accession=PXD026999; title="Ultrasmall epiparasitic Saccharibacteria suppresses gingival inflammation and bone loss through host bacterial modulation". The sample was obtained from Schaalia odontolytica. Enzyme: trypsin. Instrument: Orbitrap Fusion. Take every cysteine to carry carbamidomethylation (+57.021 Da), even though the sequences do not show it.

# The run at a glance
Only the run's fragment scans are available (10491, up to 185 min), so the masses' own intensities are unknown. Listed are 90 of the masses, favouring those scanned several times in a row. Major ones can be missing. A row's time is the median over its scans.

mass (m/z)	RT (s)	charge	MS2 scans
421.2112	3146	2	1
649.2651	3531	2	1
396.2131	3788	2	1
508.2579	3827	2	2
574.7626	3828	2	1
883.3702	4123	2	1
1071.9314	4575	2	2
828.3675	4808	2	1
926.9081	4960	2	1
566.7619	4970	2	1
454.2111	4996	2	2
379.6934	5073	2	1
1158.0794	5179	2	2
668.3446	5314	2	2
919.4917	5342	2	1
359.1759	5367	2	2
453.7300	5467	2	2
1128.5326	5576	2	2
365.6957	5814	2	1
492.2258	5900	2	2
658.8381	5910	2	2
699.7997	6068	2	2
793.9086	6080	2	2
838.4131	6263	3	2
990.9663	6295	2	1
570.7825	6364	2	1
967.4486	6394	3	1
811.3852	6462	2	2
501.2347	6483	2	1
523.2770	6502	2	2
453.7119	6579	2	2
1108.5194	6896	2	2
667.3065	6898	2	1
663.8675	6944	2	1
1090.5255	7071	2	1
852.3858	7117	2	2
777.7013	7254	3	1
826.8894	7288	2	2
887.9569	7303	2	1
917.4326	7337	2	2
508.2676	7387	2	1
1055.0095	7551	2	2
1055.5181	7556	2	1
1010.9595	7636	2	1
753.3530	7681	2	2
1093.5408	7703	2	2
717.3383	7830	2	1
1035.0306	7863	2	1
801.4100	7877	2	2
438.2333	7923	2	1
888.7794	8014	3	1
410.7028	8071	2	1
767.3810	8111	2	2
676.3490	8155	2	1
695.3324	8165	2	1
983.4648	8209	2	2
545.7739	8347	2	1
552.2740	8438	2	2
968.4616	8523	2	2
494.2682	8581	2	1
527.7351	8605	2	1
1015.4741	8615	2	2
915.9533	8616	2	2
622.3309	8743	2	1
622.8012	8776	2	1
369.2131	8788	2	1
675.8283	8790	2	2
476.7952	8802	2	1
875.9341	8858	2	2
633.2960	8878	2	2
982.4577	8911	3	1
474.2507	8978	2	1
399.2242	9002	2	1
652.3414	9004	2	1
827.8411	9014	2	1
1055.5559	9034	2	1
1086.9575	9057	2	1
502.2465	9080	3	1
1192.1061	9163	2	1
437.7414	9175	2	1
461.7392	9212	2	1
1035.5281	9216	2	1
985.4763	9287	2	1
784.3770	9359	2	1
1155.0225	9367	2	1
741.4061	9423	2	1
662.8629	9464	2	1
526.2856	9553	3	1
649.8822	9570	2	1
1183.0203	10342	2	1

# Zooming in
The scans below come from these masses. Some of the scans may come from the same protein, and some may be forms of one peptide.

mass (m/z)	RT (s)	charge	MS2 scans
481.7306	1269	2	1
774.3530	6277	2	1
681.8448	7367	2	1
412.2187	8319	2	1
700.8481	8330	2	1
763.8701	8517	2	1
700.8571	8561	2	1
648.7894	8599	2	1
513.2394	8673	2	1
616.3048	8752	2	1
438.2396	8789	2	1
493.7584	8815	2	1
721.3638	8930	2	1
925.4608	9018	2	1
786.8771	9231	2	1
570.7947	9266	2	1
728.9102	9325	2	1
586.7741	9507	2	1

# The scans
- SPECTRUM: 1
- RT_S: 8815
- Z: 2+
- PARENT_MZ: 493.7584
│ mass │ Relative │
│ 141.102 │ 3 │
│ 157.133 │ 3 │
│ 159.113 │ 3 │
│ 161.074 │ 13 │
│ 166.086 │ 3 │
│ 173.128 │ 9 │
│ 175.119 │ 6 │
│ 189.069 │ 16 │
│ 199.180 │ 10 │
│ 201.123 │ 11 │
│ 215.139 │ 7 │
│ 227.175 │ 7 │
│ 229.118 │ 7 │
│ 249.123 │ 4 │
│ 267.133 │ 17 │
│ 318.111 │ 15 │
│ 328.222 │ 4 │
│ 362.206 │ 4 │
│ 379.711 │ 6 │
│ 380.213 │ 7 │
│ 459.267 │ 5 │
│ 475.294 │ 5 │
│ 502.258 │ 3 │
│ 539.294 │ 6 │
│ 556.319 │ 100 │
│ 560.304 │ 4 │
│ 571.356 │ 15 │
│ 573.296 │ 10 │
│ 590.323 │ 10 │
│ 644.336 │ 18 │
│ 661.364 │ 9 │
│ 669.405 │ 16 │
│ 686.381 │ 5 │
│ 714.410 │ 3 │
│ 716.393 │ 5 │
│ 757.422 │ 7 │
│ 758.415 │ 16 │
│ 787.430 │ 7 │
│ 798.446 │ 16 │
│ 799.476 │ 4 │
Peak labels:
a2 161.074
y1 175.119
b2 189.069
b3 318.111
y4 459.267
y5-NH3 539.294
y5 556.319
y6 669.405
y7 798.446
Putative peptide: GMELPGQVR
Estimated confidence: fairly confident, 90%

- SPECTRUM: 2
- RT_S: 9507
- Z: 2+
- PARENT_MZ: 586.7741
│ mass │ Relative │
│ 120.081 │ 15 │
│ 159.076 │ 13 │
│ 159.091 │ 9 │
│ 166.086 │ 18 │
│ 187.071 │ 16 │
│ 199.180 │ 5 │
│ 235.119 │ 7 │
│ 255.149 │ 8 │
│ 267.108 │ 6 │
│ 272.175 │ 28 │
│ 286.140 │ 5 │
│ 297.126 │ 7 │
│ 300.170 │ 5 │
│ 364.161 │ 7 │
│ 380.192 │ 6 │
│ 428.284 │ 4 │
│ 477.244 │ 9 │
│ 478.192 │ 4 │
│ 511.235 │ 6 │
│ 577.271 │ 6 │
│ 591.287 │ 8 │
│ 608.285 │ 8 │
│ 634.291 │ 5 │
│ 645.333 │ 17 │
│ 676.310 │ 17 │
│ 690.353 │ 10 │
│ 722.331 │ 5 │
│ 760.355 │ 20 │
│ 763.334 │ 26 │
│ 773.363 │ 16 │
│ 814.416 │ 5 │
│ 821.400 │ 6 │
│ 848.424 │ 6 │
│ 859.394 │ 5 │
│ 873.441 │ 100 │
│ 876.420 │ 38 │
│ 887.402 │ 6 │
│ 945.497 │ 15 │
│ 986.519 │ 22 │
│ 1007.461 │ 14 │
Peak labels:
Imm-F 120.081
a2 159.076
y1 166.086
b2 187.071
b3 286.140
y2 297.126
internal-PHE 364.161
internal-HEI 380.192
internal-PHEI 477.244
internal-HEIM 511.235
internal-PHEIM 608.285
b6 634.291
y5 676.310
b7 763.334
y6 773.363
a8 848.424
b8-NH3 859.394
b8 876.420
y7 887.402
b9 1007.461
Putative peptide: DAVNPHEIMF
Estimated confidence: confident, 99%

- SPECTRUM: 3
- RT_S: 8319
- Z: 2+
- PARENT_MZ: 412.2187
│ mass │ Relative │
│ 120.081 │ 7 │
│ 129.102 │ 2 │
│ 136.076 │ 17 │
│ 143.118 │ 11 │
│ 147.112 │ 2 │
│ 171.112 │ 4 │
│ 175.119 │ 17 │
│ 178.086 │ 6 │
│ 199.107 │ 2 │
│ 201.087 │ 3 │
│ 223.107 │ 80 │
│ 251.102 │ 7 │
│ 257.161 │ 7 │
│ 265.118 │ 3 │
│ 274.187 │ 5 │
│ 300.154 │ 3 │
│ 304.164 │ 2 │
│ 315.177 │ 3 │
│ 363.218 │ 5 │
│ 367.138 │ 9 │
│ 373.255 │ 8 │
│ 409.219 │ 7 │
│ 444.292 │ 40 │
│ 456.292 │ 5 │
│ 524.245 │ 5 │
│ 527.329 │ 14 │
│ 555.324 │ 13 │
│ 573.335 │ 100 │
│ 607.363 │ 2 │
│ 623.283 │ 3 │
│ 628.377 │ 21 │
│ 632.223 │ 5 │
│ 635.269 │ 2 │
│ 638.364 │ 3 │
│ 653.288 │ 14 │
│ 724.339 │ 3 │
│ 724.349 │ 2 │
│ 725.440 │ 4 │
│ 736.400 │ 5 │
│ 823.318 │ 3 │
Peak labels:
Imm-Y 136.076
internal-AV-CO 143.118
internal-AV 171.112
y1 175.119
internal-EA 201.087
a2 223.107
b2 251.102
y2-NH3 257.161
y2 274.187
internal-EAV 300.154
y3 373.255
y4 444.292
y5-H2O 555.324
y5 573.335
y6 736.400
Putative peptide: SYEAVVR
Estimated confidence: confident, 99%

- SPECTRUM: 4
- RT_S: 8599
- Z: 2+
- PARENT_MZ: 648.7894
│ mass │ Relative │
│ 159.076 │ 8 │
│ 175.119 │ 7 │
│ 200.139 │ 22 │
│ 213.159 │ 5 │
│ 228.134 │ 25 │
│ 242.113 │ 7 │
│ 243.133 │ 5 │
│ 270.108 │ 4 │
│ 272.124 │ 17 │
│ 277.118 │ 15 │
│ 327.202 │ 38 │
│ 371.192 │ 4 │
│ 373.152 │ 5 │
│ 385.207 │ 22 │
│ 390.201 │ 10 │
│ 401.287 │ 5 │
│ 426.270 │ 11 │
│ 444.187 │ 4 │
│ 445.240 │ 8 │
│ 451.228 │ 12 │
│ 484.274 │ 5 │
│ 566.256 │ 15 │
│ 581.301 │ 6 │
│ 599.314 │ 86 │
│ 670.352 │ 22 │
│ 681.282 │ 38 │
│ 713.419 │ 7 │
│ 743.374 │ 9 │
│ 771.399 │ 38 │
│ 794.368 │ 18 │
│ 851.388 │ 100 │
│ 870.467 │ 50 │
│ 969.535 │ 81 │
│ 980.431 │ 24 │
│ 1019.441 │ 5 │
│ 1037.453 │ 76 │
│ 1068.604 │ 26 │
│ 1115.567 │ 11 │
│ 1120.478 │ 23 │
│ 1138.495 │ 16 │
Peak labels:
b2 159.076
y1 175.119
b3-H2O 242.113
y3 451.228
y4 566.256
y5 681.282
y6 794.368
y7 851.388
y8 980.431
y9-H2O 1019.441
y9 1037.453
y10 1138.495
Putative peptide: ASTGEGLDDFER
Estimated confidence: confident, 99%

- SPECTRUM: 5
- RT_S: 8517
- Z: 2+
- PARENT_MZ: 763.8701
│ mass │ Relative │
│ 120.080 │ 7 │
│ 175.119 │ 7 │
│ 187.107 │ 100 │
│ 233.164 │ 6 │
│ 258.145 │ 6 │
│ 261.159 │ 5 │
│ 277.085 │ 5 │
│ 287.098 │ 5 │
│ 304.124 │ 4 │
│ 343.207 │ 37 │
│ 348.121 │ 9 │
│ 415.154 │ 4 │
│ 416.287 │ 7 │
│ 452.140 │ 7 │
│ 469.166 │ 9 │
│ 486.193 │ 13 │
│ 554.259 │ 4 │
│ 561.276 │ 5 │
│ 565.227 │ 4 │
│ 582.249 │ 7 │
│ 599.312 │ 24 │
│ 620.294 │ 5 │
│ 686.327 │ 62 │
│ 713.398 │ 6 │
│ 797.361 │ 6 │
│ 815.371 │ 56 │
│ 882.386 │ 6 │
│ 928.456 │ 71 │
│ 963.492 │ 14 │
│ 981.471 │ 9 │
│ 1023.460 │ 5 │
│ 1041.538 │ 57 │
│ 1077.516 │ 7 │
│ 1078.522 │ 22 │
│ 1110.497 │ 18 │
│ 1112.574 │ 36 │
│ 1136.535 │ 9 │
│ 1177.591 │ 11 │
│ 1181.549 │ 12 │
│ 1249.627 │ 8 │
Peak labels:
y1 175.119
b3 287.098
y3 343.207
b4 415.154
b5-NH3 469.166
b5 486.193
b6-NH3 582.249
y6 686.327
y7-H2O 797.361
y7 815.371
y8 928.456
y9 1041.538
y10 1112.574
Putative peptide: DGNQALIEPMDPAR
Estimated confidence: confident, 99%

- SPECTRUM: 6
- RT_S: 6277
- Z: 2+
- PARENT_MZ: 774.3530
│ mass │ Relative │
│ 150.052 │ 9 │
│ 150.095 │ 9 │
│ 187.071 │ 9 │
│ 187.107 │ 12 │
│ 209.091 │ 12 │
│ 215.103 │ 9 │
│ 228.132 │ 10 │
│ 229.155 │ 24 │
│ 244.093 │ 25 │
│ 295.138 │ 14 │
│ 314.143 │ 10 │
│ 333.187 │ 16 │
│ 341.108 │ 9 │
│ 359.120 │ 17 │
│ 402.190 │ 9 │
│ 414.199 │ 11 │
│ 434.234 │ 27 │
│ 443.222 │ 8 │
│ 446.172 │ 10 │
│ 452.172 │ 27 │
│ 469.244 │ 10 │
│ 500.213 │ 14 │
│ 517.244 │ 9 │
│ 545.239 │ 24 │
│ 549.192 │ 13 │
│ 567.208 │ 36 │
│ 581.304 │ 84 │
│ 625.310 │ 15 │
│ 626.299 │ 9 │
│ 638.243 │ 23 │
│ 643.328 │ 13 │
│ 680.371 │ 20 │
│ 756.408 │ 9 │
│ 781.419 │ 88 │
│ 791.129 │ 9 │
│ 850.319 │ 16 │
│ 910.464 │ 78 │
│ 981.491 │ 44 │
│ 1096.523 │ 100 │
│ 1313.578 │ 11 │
Peak labels:
internal-GE 187.071
b2 209.091
internal-GGE 244.093
y3 333.187
internal-GGED 359.120
y4 434.234
b5 452.172
b6-H2O 549.192
b6 567.208
y5 581.304
b7 638.243
y6 680.371
y7 781.419
b9-H2O 850.319
y8 910.464
y9 981.491
y10 1096.523
Putative peptide: (-17.03)-QPGGEDAETVFTGTR
Estimated confidence: confident, 99%

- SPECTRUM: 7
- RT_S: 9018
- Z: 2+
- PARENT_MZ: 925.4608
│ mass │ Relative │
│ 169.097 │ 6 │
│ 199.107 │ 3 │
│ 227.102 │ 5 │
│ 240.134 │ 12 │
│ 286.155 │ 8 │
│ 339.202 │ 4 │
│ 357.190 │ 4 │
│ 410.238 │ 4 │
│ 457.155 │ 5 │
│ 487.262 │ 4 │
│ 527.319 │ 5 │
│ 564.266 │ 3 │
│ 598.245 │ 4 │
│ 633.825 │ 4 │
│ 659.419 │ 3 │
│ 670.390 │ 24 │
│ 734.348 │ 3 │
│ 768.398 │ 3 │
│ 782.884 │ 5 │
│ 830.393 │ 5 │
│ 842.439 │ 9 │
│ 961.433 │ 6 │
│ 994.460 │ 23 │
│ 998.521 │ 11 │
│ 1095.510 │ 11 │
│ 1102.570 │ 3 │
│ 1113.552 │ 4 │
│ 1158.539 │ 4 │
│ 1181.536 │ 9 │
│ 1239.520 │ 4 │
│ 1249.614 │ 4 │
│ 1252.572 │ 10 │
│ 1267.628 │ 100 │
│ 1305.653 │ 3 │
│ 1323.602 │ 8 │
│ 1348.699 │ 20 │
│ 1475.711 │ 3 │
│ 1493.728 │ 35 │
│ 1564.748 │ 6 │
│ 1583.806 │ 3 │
Peak labels:
internal-AP 169.097
internal-PE-CO 199.107
internal-PE 227.102
b2 286.155
b3 357.190
y6 670.390
y7-NH3 768.398
y16++ 782.884
y8 842.439
y10 998.521
y11 1113.552
y13-H2O 1249.614
y13 1267.628
y15-H2O 1475.711
y15 1493.728
y16 1564.748
Putative peptide: VWAPEPGN(+0.98)GVGDPVEVAR
Estimated confidence: fairly confident, 90%

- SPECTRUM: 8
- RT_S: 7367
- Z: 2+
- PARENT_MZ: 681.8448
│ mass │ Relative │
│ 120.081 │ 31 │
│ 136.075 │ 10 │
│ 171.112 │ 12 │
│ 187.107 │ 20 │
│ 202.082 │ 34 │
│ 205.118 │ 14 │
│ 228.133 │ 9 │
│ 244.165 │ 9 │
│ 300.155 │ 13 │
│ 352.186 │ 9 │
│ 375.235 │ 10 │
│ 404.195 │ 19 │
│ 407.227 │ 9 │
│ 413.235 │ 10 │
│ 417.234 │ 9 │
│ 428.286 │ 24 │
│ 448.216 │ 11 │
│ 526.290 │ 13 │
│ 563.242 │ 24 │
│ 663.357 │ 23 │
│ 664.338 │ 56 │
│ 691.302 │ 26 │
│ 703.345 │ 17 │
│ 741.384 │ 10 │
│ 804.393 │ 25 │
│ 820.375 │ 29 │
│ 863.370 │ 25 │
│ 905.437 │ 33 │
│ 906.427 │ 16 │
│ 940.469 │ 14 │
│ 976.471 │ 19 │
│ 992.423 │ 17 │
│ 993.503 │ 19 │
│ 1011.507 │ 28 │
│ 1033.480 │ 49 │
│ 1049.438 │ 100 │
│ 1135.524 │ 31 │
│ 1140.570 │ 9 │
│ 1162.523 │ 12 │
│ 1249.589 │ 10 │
Peak labels:
Imm-F 120.081
y2-H2O 187.107
y2 205.118
b2 228.133
y3 352.186
b10 940.469
b11-H2O 993.503
b11 1011.507
b12-H2O 1140.570
Putative peptide: VQATGTGPIDAFVS
Estimated confidence: leaning, 75%
Competing matches: none of these - doubtful, 25%

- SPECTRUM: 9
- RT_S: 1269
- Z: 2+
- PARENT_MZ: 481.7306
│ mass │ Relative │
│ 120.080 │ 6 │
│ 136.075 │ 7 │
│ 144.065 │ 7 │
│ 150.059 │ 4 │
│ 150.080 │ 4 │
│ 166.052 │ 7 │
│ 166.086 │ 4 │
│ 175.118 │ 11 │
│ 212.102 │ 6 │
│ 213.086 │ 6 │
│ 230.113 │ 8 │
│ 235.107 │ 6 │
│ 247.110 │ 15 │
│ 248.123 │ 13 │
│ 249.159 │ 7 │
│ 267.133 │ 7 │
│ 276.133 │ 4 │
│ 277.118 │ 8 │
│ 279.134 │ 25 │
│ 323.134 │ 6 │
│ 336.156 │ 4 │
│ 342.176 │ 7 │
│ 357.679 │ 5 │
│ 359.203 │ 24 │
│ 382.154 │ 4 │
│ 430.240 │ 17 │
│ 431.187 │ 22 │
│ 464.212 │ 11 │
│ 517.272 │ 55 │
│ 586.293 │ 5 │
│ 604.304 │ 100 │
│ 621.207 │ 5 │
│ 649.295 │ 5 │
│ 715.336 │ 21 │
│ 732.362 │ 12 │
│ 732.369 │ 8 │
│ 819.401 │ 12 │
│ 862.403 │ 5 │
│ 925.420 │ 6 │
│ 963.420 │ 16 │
Peak labels:
b1 144.065
y1 175.118
b2-H2O 213.086
y3-NH3 342.176
y7-H2O++ 357.679
y3 359.203
y4 430.240
y5 517.272
y6-H2O 586.293
y6 604.304
y7-NH3 715.336
y7 732.362
y8 819.401
Putative peptide: (+42.01)-TSQSSAPSR
Estimated confidence: confident, 99%

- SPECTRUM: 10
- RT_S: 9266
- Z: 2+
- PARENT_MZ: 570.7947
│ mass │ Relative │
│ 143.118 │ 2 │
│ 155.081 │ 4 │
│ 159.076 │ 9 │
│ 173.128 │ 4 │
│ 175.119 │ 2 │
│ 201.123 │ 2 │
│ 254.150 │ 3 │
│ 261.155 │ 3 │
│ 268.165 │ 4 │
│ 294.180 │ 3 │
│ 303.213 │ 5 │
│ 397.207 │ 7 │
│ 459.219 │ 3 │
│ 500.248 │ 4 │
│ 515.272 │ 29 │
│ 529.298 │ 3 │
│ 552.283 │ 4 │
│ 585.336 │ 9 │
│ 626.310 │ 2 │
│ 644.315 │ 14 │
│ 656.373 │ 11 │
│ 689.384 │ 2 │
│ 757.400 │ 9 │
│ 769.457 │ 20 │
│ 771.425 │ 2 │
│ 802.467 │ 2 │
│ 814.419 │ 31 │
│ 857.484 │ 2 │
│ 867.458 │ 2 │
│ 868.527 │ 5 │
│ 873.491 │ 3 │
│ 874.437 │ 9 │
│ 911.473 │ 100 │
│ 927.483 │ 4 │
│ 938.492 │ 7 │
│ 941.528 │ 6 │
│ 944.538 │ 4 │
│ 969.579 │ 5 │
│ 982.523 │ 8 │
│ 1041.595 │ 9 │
Peak labels:
internal-PG 155.081
b2 159.076
y1 175.119
internal-PGL 268.165
internal-PGLE 397.207
y4 515.272
b7 626.310
y5 644.315
y6 757.400
y7 814.419
y8 911.473
Putative peptide: SAAPGLEPWGR
Estimated confidence: confident, 99%

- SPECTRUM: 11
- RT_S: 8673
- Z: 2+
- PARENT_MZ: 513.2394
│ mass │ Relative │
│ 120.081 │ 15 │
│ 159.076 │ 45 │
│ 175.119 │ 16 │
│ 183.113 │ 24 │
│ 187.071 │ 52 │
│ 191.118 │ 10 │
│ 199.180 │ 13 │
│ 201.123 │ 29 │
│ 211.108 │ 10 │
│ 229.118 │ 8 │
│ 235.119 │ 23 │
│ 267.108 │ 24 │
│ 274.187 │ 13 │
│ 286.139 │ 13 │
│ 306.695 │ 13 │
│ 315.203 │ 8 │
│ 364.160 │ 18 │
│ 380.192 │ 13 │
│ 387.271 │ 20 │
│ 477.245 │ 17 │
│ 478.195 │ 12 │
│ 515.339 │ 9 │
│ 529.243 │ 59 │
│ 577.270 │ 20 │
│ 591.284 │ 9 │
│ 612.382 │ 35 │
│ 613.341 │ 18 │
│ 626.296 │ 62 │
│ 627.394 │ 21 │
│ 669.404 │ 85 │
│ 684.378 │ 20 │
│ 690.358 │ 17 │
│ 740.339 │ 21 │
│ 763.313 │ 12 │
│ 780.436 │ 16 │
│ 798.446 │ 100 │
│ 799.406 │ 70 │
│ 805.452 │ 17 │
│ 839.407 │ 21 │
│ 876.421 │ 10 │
Relative to scan 2, the neutral mass is about 147.07 Da lighter. The peaks in common include scan 2's b2, b3 and b8. Moved by the same mass: scan 2's y5 to 529.243 (y4 here), y6 to 626.296 (y5 here), y7 to 740.339 (y6 here).
Peak labels:
a2 159.076
b2 187.071
b3 286.139
internal-PHE 364.160
internal-HEI 380.192
internal-PHEI 477.245
y4 529.243
y5 626.296
y6 740.339
y7 839.407
b8 876.421
Putative peptide: DAVNPHEIM
Estimated confidence: confident, 99%

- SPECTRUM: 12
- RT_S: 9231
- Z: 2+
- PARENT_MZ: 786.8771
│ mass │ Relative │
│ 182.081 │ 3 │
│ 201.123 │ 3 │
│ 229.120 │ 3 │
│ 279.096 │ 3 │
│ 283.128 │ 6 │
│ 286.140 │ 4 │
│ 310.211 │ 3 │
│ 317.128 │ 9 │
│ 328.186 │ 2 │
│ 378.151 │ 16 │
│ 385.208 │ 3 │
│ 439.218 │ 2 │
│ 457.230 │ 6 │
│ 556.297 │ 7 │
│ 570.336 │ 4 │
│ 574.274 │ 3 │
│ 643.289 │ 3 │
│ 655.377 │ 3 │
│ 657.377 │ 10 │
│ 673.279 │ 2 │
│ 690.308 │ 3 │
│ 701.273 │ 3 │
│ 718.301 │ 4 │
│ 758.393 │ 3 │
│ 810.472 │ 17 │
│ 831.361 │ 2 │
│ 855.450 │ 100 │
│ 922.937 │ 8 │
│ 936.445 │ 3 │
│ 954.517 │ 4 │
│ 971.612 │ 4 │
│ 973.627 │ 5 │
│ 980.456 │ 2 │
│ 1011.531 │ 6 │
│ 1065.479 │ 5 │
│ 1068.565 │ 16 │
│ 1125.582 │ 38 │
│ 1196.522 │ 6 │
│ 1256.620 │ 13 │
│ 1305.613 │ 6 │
Peak labels:
b3 317.128
y6 570.336
a8 690.308
b8-NH3 701.273
b8 718.301
y8 758.393
y9 855.450
y10 954.517
y11 1011.531
y12 1068.565
y13 1125.582
y14 1256.620
Putative peptide: MGQMGGGVPGMGALPGR
Estimated confidence: confident, 99%

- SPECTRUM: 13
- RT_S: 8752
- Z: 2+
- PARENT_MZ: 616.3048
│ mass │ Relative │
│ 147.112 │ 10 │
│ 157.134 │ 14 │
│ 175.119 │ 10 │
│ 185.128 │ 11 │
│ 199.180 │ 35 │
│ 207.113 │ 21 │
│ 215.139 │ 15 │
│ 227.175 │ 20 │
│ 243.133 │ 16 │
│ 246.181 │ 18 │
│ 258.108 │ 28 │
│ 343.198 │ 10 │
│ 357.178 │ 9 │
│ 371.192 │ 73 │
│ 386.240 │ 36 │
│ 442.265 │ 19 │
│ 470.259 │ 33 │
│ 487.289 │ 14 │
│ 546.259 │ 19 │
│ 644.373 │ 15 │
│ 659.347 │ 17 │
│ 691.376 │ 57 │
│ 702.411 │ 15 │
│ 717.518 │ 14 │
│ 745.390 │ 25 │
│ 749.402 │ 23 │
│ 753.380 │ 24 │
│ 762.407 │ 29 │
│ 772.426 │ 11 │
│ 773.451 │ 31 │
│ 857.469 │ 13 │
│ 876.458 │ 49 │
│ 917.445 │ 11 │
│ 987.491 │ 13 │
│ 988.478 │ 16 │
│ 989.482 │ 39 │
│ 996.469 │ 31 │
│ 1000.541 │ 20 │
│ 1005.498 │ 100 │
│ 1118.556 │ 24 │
Peak labels:
y1 175.119
a2 215.139
b2 243.133
y5 546.259
y6 659.347
y7 772.426
y9 989.482
Putative peptide: IEGCLLGQGER
Estimated confidence: leaning, 80%
Competing matches: none of these - doubtful, 20%

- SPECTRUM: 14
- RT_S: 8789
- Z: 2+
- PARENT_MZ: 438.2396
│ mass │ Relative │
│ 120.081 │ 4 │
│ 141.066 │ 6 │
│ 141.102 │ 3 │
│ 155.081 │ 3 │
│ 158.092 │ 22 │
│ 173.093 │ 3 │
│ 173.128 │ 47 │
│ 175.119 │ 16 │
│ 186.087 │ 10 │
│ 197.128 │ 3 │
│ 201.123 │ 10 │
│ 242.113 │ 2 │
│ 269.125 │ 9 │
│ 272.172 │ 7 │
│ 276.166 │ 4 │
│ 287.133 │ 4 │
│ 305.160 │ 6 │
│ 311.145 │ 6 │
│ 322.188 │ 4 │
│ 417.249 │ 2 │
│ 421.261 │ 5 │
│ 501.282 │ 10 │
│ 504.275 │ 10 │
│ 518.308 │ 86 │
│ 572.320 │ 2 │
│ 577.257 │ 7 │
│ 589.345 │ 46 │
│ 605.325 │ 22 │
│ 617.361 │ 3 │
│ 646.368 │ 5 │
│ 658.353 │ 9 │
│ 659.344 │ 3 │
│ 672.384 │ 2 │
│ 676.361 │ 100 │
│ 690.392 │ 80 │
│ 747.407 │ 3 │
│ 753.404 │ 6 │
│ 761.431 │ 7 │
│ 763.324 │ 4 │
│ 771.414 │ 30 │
Peak labels:
Imm-F 120.081
internal-AT-H2O 155.081
a2 158.092
internal-AT 173.093
y1 175.119
b2 186.087
internal-PV 197.128
b3-H2O 269.125
b3 287.133
y2-NH3 305.160
y2 322.188
y4-NH3 501.282
y4 518.308
y5-NH3 572.320
y5 589.345
y6-H2O 672.384
y6 690.392
y7 761.431
Putative peptide: NATAPVFR
Estimated confidence: confident, 99%

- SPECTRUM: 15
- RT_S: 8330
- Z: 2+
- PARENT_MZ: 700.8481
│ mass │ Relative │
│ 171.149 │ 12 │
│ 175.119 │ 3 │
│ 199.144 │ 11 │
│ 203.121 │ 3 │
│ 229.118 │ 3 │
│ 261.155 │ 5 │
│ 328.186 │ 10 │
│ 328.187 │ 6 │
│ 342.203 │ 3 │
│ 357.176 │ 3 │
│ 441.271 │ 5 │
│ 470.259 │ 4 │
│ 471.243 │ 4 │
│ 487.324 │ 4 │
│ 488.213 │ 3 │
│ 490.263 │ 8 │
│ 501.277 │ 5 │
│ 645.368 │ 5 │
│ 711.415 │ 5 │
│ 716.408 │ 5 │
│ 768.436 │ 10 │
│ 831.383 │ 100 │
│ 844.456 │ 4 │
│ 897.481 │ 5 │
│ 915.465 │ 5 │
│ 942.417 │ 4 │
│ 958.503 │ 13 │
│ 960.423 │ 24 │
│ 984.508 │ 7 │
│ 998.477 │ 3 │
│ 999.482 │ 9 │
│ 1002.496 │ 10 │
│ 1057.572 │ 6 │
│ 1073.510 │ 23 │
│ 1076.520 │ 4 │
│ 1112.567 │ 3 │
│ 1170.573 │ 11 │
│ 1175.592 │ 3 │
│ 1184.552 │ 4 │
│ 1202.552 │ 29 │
Peak labels:
a2 171.149
y1 175.119
b2 199.144
internal-VE 229.118
b3 328.187
internal-VEL 342.203
b4 441.271
internal-VELE 471.243
y4 490.263
y7 831.383
y8-H2O 942.417
y8 960.423
y9 1073.510
y10-H2O 1184.552
y10 1202.552
Putative peptide: VVELEPEDSVER
Estimated confidence: confident, 99%

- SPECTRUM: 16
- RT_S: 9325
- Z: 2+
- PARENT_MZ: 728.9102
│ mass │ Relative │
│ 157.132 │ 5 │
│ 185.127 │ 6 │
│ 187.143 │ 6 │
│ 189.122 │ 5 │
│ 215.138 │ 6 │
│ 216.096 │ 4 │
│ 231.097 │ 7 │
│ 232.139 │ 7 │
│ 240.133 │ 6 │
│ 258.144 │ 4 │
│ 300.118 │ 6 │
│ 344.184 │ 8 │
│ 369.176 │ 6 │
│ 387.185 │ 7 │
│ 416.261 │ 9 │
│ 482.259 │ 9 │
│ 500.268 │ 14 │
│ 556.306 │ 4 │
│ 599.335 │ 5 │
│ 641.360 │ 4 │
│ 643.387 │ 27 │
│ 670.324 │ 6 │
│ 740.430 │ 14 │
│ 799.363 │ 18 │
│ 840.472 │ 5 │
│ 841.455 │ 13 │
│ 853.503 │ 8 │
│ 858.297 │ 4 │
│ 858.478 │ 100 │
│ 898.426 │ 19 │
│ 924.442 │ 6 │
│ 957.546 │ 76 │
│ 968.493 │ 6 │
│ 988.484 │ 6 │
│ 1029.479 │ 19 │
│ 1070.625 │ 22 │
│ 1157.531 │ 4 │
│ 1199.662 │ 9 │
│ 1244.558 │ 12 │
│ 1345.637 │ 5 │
Peak labels:
internal-AI-CO 157.132
internal-AI 185.127
internal-QS 216.096
internal-TE 231.097
y2 232.139
b3-H2O 240.133
b3 258.144
b4-H2O 369.176
b4 387.185
y4 416.261
b5-H2O 482.259
b5 500.268
b6 599.335
y7 643.387
y9-H2O 840.472
y9-NH3 841.455
y9 858.478
y10 957.546
y11 1070.625
y12 1199.662
Putative peptide: GVTELVQSGAVAIGR
Estimated confidence: confident, 99%

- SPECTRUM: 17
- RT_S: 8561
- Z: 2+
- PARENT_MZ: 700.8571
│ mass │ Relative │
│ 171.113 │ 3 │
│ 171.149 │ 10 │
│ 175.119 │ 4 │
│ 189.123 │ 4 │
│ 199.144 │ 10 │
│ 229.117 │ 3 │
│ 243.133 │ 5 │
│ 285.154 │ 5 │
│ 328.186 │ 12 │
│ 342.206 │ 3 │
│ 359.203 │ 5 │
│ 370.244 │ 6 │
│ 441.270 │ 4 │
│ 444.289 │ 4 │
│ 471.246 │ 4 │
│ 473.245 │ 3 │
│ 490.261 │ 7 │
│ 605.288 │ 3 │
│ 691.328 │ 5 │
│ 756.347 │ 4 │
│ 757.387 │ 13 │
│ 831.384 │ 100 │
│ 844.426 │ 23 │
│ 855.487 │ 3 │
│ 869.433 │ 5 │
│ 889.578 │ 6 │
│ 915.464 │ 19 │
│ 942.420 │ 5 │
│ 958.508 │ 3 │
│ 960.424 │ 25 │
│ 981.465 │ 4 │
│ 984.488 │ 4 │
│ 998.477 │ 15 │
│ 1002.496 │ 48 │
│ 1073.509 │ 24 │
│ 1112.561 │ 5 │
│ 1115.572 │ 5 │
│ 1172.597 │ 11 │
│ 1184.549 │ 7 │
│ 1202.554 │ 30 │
Same precursor as scan 15, but 4 min later. The peaks in common include that scan's b3, b4, y1, y4, y7, y8, y9 and y10.
Peak labels:
a2 171.149
y1 175.119
b2 199.144
internal-VE 229.117
internal-EL 243.133
b3 328.186
b4 441.270
internal-VELE 471.246
y4 490.261
y5 605.288
y7 831.384
y8-H2O 942.420
y8 960.424
y9 1073.509
y10-H2O 1184.549
y10 1202.554
Putative peptide: VVELEPEDSVER
Estimated confidence: fairly confident, 90%

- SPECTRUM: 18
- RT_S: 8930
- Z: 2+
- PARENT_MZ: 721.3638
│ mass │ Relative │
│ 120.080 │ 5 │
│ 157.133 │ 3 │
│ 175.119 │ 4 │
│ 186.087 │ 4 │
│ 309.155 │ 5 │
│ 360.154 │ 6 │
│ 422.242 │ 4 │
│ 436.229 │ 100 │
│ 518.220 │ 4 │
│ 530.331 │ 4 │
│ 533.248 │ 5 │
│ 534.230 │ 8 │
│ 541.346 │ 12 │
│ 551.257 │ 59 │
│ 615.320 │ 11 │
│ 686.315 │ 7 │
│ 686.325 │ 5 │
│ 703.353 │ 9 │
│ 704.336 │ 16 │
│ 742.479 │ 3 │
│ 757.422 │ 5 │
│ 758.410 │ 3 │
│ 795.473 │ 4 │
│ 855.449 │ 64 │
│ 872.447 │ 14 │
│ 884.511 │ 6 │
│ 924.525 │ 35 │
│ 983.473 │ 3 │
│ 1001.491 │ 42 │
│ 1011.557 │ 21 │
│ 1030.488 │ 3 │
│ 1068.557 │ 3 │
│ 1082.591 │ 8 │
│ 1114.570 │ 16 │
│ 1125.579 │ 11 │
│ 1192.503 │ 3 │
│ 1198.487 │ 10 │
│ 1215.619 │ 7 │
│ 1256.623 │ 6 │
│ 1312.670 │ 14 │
Compared with scan 12, this peptide measures about 131.03 Da lighter. Recurring here: that scan's y9, y12, y13 and y14.
Peak labels:
y1 175.119
b2 186.087
y9 855.449
y12 1068.557
y13 1125.579
y14 1256.623
Putative peptide: GQMGGGVPGMGALPGR
Estimated confidence: leaning, 75%
Competing matches: none of these - doubtful, 25%

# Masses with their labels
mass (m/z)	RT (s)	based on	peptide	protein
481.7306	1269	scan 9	(+42.01)-TSQSSAPSR	MFS transporter (A0A0V8RRJ6)
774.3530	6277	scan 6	(-17.03)-QPGGEDAETVFTGTR	pyrC
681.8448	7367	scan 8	VQATGTGPIDAFVS (uncertain)	leuA, if the peptide is right
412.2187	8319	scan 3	SYEAVVR	leuA
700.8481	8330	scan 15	VVELEPEDSVER	ilvN
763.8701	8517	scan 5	DGNQALIEPMDPAR	leuA
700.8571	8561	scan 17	VVELEPEDSVER	ilvN
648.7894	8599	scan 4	ASTGEGLDDFER	ffh
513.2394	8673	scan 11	DAVNPHEIM	ffh
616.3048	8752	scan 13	IEGCLLGQGER (uncertain)	leuA, if the peptide is right
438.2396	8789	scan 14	NATAPVFR	leuA
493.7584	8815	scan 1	GMELPGQVR	pyrC
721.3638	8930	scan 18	GQMGGGVPGMGALPGR (uncertain)	ffh, if the peptide is right
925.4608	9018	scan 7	VWAPEPGN(+0.98)GVGDPVEVAR	ffh
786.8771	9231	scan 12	MGQMGGGVPGMGALPGR	ffh
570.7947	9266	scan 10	SAAPGLEPWGR	leuA
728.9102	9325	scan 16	GVTELVQSGAVAIGR	ilvN
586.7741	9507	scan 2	DAVNPHEIMF	ffh

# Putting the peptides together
- Scans 1 and 6: 2 peptides of Dihydroorotase (pyrC, A0A857A6D8). These scans cover residues 67-81 and 410-418 of its 439 residues.
- Scans 2, 4, 7, 11 and 12: 5 peptides of Signal recognition particle protein (ffh, A0A857AB05). These scans cover residues 158-175, 212-221, 275-286 and 430-446 of its 527 residues. Scan 18 may belong here too.
- Scans 3, 5, 10 and 14: 4 peptides of 2-isopropylmalate synthase (leuA, A0A2I1HZK8). These scans cover residues 54-67, 143-150, 396-402 and 464-474 of its 584 residues. Scans 8 and 13 may belong here too.
- Scans 15, 16 and 17: 2 peptides of Acetolactate synthase small subunit (ilvN, A0A0V8RRT6). These scans cover residues 75-86 and 144-158 of its 170 residues.